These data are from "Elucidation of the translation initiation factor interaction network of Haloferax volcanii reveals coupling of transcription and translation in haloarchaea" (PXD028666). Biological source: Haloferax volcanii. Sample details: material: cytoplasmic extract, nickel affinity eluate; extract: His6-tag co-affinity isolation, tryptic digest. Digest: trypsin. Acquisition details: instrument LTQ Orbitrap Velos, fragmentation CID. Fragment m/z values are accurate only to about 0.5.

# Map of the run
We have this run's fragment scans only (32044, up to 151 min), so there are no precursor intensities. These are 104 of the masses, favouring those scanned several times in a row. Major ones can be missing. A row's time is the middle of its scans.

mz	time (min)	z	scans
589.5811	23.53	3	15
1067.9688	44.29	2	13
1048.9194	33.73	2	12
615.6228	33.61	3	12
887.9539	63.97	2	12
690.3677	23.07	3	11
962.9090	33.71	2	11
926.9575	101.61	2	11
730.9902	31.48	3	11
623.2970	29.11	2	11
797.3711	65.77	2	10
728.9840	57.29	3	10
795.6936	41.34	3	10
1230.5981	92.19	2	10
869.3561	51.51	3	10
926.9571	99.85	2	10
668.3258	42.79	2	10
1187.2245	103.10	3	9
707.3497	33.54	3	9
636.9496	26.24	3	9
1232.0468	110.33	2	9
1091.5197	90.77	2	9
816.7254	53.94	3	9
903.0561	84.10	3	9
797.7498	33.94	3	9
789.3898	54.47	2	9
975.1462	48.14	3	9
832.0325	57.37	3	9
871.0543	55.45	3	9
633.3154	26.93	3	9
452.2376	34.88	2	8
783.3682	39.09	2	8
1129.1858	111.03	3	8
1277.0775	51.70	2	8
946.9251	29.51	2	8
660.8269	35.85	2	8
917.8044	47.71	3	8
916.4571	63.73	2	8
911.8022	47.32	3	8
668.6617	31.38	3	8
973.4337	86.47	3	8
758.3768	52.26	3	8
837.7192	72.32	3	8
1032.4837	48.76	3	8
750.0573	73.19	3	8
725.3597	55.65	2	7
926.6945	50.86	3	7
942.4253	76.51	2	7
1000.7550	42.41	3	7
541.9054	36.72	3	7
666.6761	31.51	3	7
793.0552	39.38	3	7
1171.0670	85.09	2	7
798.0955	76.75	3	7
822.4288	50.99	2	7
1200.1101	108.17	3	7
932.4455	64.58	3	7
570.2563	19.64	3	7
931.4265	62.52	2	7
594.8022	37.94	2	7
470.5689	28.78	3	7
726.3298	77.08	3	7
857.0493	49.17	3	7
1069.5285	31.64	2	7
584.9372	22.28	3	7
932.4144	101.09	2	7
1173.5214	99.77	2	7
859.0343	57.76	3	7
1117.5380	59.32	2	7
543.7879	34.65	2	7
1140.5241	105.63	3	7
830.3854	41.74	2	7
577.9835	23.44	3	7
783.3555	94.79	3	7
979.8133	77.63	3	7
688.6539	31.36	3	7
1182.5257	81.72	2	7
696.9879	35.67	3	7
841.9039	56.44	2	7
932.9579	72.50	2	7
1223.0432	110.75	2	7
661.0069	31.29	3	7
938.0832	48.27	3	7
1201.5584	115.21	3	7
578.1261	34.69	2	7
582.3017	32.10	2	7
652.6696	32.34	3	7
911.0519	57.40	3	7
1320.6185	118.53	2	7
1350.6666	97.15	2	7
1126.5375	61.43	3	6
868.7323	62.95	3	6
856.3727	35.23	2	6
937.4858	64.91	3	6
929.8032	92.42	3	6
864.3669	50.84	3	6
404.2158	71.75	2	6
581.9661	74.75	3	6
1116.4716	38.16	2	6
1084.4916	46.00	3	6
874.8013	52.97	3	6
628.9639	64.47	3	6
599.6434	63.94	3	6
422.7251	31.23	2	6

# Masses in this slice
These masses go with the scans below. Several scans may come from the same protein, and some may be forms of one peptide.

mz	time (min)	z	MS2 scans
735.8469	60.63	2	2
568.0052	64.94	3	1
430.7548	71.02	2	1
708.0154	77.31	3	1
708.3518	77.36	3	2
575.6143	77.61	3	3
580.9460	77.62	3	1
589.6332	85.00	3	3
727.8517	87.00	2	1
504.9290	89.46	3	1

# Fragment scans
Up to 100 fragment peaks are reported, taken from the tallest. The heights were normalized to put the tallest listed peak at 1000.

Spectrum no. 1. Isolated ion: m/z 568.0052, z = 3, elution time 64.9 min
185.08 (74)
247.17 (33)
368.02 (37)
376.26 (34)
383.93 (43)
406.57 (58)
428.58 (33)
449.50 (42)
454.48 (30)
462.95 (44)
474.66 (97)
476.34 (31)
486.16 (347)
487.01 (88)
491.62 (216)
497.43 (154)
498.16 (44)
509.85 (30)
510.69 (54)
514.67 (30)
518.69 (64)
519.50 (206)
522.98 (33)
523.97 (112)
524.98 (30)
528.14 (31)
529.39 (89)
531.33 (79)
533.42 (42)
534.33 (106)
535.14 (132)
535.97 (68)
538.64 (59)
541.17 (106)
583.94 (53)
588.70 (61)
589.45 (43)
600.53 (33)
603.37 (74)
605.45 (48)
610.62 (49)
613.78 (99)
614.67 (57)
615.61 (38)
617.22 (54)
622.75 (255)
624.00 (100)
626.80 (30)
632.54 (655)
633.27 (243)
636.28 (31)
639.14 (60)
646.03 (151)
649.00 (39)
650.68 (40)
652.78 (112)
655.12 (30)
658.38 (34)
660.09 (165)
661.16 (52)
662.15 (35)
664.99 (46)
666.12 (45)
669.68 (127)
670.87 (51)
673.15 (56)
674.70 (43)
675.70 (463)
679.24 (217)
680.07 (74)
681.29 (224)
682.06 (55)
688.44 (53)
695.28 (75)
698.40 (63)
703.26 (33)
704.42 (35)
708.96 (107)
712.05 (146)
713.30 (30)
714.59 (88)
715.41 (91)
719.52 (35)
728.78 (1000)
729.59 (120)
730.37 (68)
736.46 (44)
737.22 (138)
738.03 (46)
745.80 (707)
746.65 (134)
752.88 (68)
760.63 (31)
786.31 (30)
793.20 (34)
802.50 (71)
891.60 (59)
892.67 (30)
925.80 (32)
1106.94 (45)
Possible peptides:
  VIENAKRPVLVVHID - very high
From: Universal stress protein (JK351_10925, A0A8T5C3R4)
What each peak is: 247.17 = y2+, 486.16 = b13+++, 497.43 = y13+++, 535.14 = y14+++, 624.00 = y11++, 660.09 = b12++, 681.29 = y12++, 695.28 = y6+, 728.78 = b13++, 745.80 = y13++

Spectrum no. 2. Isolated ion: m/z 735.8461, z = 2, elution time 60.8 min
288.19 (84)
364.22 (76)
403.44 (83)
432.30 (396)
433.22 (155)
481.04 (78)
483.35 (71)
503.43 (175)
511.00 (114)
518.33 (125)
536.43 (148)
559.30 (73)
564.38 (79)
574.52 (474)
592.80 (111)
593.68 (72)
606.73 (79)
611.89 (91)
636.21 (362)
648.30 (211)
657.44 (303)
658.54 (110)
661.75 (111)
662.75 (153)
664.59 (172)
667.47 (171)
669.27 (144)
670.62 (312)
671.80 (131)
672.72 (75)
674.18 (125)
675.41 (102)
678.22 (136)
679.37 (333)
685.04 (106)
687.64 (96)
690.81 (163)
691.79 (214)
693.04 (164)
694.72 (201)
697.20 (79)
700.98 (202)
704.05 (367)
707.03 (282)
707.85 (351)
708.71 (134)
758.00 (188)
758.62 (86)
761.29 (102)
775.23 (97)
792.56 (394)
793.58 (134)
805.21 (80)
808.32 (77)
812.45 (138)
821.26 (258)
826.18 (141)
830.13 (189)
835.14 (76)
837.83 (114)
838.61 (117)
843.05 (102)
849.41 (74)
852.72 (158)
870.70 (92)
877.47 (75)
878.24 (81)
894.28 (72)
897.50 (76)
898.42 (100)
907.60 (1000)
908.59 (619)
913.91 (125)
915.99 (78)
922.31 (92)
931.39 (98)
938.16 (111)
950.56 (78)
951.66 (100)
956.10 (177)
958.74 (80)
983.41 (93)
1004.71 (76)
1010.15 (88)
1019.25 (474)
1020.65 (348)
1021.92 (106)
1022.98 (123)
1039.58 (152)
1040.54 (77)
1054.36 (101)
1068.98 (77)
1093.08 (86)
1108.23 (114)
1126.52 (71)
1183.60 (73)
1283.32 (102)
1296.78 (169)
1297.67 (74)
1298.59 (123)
Possible peptides:
  AESYLDAM[Oxidation]AASGIR - very high
From: tRNA (guanine(26)-N(2))-dimethyltransferase (trm1, A0A8T5BYL4)
What each peak is: 288.19 = b3+, 432.30 = y4+, 503.43 = y5+, 511.00 = y10++, 536.43 = a5+, 564.38 = b5+, 574.52 = y6+, 636.21 = y12++, 679.37 = b6+, 792.56 = y8+, 793.58 = y8+ iso1, 897.50 = b8+, 907.60 = y9+, 908.59 = y9+ iso1, 950.56 = b9-H2O+, 1020.65 = y10+, 1039.58 = b10+, 1040.54 = b10+ iso1, 1126.52 = b11+, 1183.60 = b12+, 1296.78 = b13+, 1297.67 = b13+ iso1

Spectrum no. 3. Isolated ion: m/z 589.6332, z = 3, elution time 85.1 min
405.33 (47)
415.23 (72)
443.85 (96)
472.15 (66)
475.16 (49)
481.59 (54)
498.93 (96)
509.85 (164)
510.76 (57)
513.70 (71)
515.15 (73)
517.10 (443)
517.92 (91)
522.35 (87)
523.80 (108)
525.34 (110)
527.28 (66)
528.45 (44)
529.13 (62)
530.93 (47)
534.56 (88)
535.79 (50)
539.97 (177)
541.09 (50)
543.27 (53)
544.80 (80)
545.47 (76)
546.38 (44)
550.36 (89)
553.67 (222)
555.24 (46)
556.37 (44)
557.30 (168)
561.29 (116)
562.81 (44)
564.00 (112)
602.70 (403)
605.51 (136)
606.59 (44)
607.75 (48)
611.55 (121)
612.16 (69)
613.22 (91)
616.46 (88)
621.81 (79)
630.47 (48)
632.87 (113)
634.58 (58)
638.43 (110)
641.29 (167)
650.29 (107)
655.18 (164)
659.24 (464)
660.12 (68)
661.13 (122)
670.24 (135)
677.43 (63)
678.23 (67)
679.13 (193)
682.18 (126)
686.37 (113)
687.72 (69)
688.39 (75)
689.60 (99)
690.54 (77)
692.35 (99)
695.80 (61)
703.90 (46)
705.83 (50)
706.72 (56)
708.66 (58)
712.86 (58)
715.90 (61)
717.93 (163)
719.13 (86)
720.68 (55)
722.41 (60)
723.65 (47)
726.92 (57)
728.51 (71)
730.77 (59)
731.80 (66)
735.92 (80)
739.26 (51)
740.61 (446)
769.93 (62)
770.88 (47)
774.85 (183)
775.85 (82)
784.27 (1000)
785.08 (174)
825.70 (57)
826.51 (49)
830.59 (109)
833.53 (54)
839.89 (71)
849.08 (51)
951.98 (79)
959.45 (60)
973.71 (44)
Against scan 2, the neutral mass is about 296.20 Da heavier. Shared peaks include that scan's b6+. Shifted by that mass, divided by the ion's charge: that scan's y10++ to 659.24 (y13++ here), y12++ to 784.27 (y15++ here).
Possible peptides:
  AESYLDAMAASGIRGVR - very high
From: tRNA (guanine(26)-N(2))-dimethyltransferase (trm1, A0A8T5BYL4)
What each peak is: 443.85 = y9++, 544.80 = y11++, 602.70 = y12++, 659.24 = y13++, 679.13 = b6+, 740.61 = y14++, 784.27 = y15++

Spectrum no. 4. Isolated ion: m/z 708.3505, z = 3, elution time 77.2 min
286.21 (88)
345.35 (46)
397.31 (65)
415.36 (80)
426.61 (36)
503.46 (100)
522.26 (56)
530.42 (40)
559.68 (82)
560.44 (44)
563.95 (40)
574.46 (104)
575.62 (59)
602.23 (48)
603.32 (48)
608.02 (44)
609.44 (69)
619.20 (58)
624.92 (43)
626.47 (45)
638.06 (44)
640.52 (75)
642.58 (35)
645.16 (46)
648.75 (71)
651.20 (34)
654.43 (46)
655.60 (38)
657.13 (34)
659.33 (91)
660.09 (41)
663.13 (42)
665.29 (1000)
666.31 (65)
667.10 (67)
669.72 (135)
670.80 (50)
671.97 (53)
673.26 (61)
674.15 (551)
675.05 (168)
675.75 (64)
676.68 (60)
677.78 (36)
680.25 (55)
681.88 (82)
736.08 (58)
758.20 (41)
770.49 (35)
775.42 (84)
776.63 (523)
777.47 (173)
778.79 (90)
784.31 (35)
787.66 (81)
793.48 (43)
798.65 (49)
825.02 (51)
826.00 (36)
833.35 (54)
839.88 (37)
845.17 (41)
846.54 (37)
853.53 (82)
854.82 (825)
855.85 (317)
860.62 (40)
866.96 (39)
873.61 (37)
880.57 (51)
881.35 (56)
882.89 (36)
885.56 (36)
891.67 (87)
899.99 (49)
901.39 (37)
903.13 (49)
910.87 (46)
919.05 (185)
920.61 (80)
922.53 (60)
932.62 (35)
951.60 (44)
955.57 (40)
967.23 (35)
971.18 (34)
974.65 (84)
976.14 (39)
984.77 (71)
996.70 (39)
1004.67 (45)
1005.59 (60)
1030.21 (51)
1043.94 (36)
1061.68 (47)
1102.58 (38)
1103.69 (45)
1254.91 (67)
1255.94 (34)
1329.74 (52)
Possible peptides:
  EREPRAESYLDAMAASGIR via the M+1 peak - very high
From: tRNA (guanine(26)-N(2))-dimethyltransferase (trm1, A0A8T5BYL4)
What each peak is: 286.21 = b2+, 345.35 = y3+, 415.36 = b3+, 503.46 = y5+, 559.68 = b9++, 574.46 = y6+, 659.33 = y18-H2O+++, 665.29 = y18+++ or b11-H2O++, 674.15 = b11++, 776.63 = y8+, 777.47 = y8+ iso1, 854.82 = y16++, 891.67 = y9+, 919.05 = y17++, 955.57 = b8+, 974.65 = b18++, 1004.67 = y10+, 1254.91 = y12+, 1255.94 = y12+ iso1

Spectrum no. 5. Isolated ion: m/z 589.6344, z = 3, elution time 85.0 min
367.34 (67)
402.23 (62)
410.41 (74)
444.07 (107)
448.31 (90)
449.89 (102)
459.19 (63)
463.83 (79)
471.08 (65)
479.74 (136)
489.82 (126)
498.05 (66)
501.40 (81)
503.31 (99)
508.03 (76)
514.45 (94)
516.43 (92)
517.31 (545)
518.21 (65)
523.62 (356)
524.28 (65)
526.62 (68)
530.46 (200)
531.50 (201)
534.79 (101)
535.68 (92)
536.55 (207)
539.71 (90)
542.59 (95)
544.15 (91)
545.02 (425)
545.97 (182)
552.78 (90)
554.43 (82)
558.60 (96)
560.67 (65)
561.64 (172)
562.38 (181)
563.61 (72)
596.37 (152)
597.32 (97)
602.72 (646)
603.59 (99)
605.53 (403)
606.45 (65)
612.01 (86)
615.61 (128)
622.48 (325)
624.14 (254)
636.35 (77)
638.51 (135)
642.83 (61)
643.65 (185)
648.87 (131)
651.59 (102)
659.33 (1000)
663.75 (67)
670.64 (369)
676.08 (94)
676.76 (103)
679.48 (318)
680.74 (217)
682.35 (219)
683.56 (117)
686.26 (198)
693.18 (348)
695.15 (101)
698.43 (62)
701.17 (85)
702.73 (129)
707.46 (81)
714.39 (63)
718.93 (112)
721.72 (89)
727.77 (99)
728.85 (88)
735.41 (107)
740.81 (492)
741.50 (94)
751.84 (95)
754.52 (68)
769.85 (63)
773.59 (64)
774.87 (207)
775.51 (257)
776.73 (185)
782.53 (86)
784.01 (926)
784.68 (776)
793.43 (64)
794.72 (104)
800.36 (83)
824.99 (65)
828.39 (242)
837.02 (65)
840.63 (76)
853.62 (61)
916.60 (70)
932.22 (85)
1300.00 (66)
The same precursor as scan 3 and at about the same time. Recurring here: that scan's b6+, y9++, y11++, y12++, y13++, y14++ and y15++.
Possible peptides:
  AESYLDAMAASGIRGVR - high
From: tRNA (guanine(26)-N(2))-dimethyltransferase (trm1, A0A8T5BYL4)
What each peak is: 444.07 = y9++, 545.02 = y11++, 602.72 = y12++, 659.33 = y13++, 679.48 = b6+, 718.93 = b14++, 740.81 = y14++, 784.01 = y15++

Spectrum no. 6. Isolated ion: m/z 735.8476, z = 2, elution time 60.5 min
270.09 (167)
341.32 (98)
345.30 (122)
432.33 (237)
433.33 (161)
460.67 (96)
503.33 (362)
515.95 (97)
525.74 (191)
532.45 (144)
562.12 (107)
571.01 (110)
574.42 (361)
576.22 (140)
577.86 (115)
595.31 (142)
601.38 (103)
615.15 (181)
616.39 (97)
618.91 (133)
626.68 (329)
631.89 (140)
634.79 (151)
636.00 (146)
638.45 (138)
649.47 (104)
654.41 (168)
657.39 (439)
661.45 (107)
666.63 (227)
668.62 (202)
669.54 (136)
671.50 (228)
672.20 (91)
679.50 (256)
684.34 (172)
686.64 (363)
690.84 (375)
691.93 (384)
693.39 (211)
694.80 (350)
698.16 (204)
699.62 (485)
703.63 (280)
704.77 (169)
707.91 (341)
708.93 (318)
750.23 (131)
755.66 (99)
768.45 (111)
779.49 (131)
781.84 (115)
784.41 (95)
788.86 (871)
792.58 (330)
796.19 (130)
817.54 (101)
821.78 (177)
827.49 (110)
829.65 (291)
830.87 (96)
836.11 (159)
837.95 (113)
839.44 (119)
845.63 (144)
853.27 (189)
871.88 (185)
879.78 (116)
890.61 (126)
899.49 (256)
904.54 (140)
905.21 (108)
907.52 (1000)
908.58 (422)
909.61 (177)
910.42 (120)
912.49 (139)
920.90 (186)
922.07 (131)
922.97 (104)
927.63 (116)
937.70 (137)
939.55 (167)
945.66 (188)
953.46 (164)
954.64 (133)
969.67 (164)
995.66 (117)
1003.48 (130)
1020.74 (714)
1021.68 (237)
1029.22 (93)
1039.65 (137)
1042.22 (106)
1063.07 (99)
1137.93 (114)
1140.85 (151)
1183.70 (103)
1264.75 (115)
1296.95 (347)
The same precursor as scan 2 and at about the same time. Recurring here: that scan's b10+, b13+, y4+, y5+, y6+, y8+, y9+ and y10+.
Possible peptides:
  AESYLDAM[Oxidation]AASGIR - very high
From: tRNA (guanine(26)-N(2))-dimethyltransferase (trm1, A0A8T5BYL4)
What each peak is: 345.30 = y3+, 432.33 = y4+, 503.33 = y5+, 574.42 = y6+, 661.45 = b6-H2O+, 679.50 = b6+, 792.58 = y8+, 907.52 = y9+, 908.58 = y9+ iso1, 1020.74 = y10+, 1021.68 = y10+ iso1, 1039.65 = b10+, 1183.70 = y11+ or b12+, 1296.95 = b13+

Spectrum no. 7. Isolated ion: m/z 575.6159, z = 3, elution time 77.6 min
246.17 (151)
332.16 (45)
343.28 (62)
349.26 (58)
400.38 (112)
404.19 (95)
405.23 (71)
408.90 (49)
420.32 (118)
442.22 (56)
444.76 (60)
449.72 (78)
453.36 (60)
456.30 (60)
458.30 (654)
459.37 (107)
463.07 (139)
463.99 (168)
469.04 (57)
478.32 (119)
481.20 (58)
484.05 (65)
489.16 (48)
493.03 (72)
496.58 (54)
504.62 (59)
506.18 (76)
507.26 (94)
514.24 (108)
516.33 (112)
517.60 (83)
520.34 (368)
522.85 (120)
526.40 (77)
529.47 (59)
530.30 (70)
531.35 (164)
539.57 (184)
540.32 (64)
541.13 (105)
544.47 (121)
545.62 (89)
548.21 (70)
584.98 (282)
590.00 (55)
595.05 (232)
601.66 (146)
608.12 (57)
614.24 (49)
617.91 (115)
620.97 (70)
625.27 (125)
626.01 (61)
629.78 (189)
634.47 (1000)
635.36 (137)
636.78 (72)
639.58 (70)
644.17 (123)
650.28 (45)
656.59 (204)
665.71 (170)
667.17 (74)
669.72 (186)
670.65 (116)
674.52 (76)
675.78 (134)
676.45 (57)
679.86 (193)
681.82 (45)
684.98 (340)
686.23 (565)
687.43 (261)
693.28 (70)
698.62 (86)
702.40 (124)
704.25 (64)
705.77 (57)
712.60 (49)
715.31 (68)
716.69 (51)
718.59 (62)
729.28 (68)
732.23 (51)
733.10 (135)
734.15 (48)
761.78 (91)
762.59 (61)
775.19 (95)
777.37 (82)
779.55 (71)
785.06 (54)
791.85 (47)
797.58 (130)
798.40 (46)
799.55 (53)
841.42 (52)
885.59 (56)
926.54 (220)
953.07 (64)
Possible peptides:
  MHVSEGGVEIEVPDAR - very high
From: tRNA (guanine(26)-N(2))-dimethyltransferase (trm1, A0A8T5BYL4)
What each peak is: 246.17 = y2+, 400.38 = y7++, 458.30 = y4+, 459.37 = y4+ iso1, 463.99 = b9++, 514.24 = y9++, 520.34 = b10++, 584.98 = b11++, 634.47 = b12++, 686.23 = y6+, 797.58 = y15++ or b8+, 799.55 = y7+, 926.54 = b9+

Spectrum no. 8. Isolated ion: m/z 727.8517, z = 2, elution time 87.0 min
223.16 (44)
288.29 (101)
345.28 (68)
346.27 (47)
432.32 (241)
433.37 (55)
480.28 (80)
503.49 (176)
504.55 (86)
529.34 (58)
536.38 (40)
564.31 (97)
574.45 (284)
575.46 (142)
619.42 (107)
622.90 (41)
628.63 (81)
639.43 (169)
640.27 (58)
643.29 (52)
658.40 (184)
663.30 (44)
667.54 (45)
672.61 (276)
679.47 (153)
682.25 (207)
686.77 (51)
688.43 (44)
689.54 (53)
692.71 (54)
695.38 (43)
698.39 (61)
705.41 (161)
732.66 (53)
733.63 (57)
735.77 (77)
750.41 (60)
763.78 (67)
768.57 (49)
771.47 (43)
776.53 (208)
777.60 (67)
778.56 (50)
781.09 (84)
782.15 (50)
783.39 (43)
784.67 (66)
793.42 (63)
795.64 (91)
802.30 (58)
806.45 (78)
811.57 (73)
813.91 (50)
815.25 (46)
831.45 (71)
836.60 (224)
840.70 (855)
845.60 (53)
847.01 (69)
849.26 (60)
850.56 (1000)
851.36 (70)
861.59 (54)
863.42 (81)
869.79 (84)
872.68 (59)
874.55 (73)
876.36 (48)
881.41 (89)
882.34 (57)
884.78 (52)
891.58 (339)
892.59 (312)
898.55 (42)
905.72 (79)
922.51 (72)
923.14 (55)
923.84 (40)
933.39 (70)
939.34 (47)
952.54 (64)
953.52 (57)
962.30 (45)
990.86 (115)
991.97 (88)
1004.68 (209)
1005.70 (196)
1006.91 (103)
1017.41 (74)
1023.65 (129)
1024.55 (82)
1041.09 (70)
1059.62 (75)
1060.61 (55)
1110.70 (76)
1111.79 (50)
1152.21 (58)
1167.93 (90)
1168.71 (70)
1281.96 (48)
Relative to scan 2, this peptide measures about 15.99 Da lighter. The peaks in common include that scan's b5+, b6+, y4+, y5+ and y6+. Shifted by that mass: scan 2's b8+ to 881.41, b10+ to 1023.65, b11+ to 1110.70, y8+ to 776.53, y9+ to 891.58.
Possible peptides:
  AESYLDAMAASGIR - very high
From: tRNA (guanine(26)-N(2))-dimethyltransferase (trm1, A0A8T5BYL4)
What each peak is: 288.29 = y2+ or b3+, 345.28 = y3+, 432.32 = y4+, 503.49 = y5+, 536.38 = a5+, 564.31 = b5+, 574.45 = y6+, 575.46 = y6+ iso1, 679.47 = b6+, 688.43 = y7-NH3+, 705.41 = y7+, 750.41 = b7+, 776.53 = y8+, 777.60 = y8+ iso1, 863.42 = b8-H2O+, 874.55 = y9-NH3+, 881.41 = b8+, 882.34 = b8+ iso1, 891.58 = y9+, 952.54 = b9+, 1004.68 = y10+, 1023.65 = b10+, 1024.55 = b10+ iso1, 1110.70 = b11+, 1111.79 = b11+ iso1

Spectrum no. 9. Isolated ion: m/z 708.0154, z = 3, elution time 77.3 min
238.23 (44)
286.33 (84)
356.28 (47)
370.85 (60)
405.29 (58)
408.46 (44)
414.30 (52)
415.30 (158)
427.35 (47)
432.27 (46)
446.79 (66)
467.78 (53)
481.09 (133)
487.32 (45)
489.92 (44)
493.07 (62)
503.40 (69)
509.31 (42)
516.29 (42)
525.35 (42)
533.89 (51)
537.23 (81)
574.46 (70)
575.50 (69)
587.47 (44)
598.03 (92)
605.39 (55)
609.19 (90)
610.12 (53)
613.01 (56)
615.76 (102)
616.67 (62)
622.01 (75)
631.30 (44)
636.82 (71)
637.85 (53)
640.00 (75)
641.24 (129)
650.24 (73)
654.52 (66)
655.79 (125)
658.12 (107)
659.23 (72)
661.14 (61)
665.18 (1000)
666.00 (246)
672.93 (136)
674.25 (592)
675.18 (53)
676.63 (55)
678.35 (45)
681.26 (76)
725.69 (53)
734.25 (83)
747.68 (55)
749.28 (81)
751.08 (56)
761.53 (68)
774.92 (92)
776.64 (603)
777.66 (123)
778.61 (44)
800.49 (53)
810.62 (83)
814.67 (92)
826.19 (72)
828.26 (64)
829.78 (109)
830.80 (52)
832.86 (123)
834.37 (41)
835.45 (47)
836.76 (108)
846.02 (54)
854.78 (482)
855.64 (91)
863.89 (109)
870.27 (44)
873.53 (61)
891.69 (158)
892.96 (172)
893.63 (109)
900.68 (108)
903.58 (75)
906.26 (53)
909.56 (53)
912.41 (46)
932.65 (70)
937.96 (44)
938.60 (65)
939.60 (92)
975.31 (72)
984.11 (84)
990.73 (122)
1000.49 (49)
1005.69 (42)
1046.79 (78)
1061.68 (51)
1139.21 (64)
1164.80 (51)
Possible peptides:
  EREPRAESYLDAMAASGIR - very low
From: tRNA (guanine(26)-N(2))-dimethyltransferase (trm1, A0A8T5BYL4), if the peptide is right
What each peak is: 286.33 = b2+, 415.30 = b3+, 574.46 = y6+, 665.18 = y18+++ or b11-H2O++, 674.25 = b11++, 774.92 = b13++, 776.64 = y8+, 777.66 = y8+ iso1, 810.62 = b14++, 854.78 = y16++, 891.69 = y9+

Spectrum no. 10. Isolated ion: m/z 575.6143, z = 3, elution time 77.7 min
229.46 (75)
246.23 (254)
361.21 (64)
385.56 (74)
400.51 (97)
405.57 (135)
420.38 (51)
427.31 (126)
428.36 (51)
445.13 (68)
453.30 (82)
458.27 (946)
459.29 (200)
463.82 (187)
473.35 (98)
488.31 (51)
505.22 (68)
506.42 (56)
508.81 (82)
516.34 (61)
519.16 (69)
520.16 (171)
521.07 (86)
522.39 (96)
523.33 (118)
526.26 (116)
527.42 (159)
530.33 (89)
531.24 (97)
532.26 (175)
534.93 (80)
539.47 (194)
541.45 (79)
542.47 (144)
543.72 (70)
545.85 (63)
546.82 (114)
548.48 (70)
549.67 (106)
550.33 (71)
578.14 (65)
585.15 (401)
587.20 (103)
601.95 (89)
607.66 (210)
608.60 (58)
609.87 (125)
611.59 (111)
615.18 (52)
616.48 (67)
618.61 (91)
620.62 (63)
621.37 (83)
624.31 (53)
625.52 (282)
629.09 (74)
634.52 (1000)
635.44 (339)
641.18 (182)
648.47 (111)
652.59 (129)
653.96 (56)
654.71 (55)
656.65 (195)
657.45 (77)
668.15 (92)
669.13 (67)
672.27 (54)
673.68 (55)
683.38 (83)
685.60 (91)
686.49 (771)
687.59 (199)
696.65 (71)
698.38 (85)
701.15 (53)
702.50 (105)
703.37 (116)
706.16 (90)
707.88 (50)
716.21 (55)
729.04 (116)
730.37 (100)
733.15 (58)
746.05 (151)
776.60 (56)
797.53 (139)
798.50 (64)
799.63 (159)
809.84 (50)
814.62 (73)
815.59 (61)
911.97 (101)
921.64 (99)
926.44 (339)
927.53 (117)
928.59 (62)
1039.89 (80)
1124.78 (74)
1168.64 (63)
The same precursor as scan 7 and at about the same time. Recurring here: that scan's b10++, b11++, b12++, y2+, y4+, y6+, y7+ and y7++.
Possible peptides:
  MHVSEGGVEIEVPDAR - very high
From: tRNA (guanine(26)-N(2))-dimethyltransferase (trm1, A0A8T5BYL4)
What each peak is: 246.23 = y2+, 361.21 = y3+, 400.51 = y7++, 427.31 = a4+, 458.27 = y4+, 459.29 = y4+ iso1, 463.82 = b9++, 520.16 = b10++, 532.26 = y15+++, 585.15 = b11++, 625.52 = b12-H2O++, 634.52 = b12++, 641.18 = b6+, 686.49 = y6+, 687.59 = y6+ iso1, 698.38 = b7+, 729.04 = y14++, 797.53 = b8+ or y15++, 799.63 = y7+, 926.44 = b9+, 927.53 = b9+ iso1, 1168.64 = b11+

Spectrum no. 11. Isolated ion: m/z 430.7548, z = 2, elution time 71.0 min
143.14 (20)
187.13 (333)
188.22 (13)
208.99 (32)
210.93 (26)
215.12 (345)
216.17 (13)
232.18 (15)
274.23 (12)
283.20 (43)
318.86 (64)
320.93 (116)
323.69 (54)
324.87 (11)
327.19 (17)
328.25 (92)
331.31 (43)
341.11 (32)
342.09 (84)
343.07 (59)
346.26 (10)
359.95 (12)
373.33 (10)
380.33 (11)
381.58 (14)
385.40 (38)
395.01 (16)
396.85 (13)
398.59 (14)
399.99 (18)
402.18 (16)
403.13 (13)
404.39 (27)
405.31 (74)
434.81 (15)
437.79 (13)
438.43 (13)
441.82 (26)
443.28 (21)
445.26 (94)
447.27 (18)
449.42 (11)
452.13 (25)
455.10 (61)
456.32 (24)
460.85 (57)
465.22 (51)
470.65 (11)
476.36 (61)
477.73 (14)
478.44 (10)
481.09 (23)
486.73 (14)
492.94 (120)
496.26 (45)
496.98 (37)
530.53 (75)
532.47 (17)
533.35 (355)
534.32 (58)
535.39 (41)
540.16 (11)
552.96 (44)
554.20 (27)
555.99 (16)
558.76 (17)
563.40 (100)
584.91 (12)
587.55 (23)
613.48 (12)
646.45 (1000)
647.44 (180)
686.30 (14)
Possible peptides:
  TLLGAMVR - very high
From: tRNA (guanine(26)-N(2))-dimethyltransferase (trm1, A0A8T5BYL4)
What each peak is: 187.13 = a2+, 215.12 = b2+, 328.25 = b3+, 385.40 = b4+, 405.31 = y3+, 456.32 = b5+, 476.36 = y4+, 533.35 = y5+, 534.32 = y5+ iso1, 646.45 = y6+, 647.44 = y6+ iso1

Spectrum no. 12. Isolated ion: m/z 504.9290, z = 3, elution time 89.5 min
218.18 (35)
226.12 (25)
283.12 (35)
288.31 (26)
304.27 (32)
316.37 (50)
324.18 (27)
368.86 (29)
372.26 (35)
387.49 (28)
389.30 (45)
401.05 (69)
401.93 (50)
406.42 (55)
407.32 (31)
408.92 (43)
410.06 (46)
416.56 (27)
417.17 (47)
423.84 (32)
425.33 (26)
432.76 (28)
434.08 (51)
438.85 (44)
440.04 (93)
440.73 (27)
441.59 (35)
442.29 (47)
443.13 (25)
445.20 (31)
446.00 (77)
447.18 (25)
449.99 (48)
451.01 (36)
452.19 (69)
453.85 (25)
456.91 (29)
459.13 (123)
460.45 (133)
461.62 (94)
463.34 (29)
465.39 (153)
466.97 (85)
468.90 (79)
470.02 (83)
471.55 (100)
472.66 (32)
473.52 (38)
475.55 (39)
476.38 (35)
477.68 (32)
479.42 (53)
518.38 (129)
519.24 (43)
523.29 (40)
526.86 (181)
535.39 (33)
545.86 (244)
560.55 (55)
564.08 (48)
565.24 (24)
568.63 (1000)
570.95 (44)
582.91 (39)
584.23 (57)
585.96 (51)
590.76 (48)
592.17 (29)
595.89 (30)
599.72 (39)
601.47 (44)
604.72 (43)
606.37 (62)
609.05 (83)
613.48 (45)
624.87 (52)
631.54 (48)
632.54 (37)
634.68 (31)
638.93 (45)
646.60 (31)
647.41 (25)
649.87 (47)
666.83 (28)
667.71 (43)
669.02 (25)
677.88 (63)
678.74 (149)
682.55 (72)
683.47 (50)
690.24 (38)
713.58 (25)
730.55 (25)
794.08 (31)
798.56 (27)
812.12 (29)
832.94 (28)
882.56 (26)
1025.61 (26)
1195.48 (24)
Possible peptides:
  SASKMETFLETLR - moderate
From: tRNA (guanine(26)-N(2))-dimethyltransferase (trm1, A0A8T5BYL4), if the peptide is right
What each peak is: 288.31 = y2+, 389.30 = y3+, 440.04 = y7++, 470.02 = y12-H2O+++, 518.38 = y4+, 519.24 = y4+ iso1

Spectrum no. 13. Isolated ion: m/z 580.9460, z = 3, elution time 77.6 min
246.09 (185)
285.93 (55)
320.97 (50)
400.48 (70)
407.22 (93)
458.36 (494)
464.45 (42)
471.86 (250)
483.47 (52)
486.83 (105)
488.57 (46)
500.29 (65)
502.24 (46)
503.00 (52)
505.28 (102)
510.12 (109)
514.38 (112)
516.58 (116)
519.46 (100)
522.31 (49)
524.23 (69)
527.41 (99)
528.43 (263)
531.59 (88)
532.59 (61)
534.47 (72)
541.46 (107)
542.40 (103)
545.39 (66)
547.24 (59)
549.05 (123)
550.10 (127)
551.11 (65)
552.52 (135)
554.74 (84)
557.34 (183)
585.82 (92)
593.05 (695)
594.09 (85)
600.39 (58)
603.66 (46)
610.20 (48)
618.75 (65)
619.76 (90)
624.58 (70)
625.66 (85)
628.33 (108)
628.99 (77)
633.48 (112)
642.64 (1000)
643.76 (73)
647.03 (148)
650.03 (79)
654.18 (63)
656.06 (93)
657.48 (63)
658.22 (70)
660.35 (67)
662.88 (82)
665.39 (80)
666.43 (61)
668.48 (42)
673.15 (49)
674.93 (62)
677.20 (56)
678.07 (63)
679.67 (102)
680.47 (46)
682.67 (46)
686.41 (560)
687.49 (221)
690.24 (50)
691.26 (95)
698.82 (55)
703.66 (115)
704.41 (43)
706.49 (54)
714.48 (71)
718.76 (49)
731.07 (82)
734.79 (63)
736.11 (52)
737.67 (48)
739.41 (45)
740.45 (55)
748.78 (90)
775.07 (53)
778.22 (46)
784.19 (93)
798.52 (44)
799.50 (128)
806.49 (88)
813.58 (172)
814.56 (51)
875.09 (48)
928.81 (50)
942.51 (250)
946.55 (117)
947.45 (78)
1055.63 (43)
Compared with scan 7, this peptide measures about 15.99 Da heavier. Shared peaks include scan 7's y2+, y4+, y6+, y7+ and y9++. Moved by the same mass, divided by the ion's charge: that scan's b9+ to 942.51, b9++ to 471.86, b10++ to 528.43, b11++ to 593.05, b12++ to 642.64.
Possible peptides:
  M[Oxidation]HVSEGGVEIEVPDAR - very high
From: tRNA (guanine(26)-N(2))-dimethyltransferase (trm1, A0A8T5BYL4)
What each peak is: 246.09 = y2+, 407.22 = b8++, 458.36 = y4+, 471.86 = b9++, 514.38 = y9++, 519.46 = b10-H2O++, 528.43 = b10++, 557.34 = y5+, 593.05 = b11++, 600.39 = b5+, 633.48 = b12-H2O++, 642.64 = b12++, 679.67 = y13++, 686.41 = y6+, 687.49 = y6+ iso1, 714.48 = b7+, 784.19 = b15++, 799.50 = y7+, 942.51 = b9+, 1055.63 = b10+

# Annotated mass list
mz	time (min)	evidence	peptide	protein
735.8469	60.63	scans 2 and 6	AESYLDAM[Oxidation]AASGIR	trm1
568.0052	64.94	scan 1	VIENAKRPVLVVHID	Universal stress protein (A0A8T5C3R4)
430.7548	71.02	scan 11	TLLGAMVR	trm1
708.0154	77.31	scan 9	EREPRAESYLDAMAASGIR (only a guess)	trm1, if the peptide is right
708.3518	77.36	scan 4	EREPRAESYLDAMAASGIR via the M+1 peak	trm1
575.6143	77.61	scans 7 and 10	MHVSEGGVEIEVPDAR	trm1
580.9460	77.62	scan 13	M[Oxidation]HVSEGGVEIEVPDAR	trm1
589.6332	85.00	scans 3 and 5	AESYLDAMAASGIRGVR	trm1
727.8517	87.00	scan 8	AESYLDAMAASGIR	trm1
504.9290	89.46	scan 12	SASKMETFLETLR (uncertain)	trm1, if the peptide is right

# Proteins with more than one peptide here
- Scans 2, 3, 4, 5, 6, 7, 8, 10, 11 and 13: 5 peptides of tRNA (guanine(26)-N(2))-dimethyltransferase (trm1, A0A8T5BYL4). These scans cover residues 1-16, 49-70 and 183-190 of its 376 residues. Scans 9 and 12 may belong here too.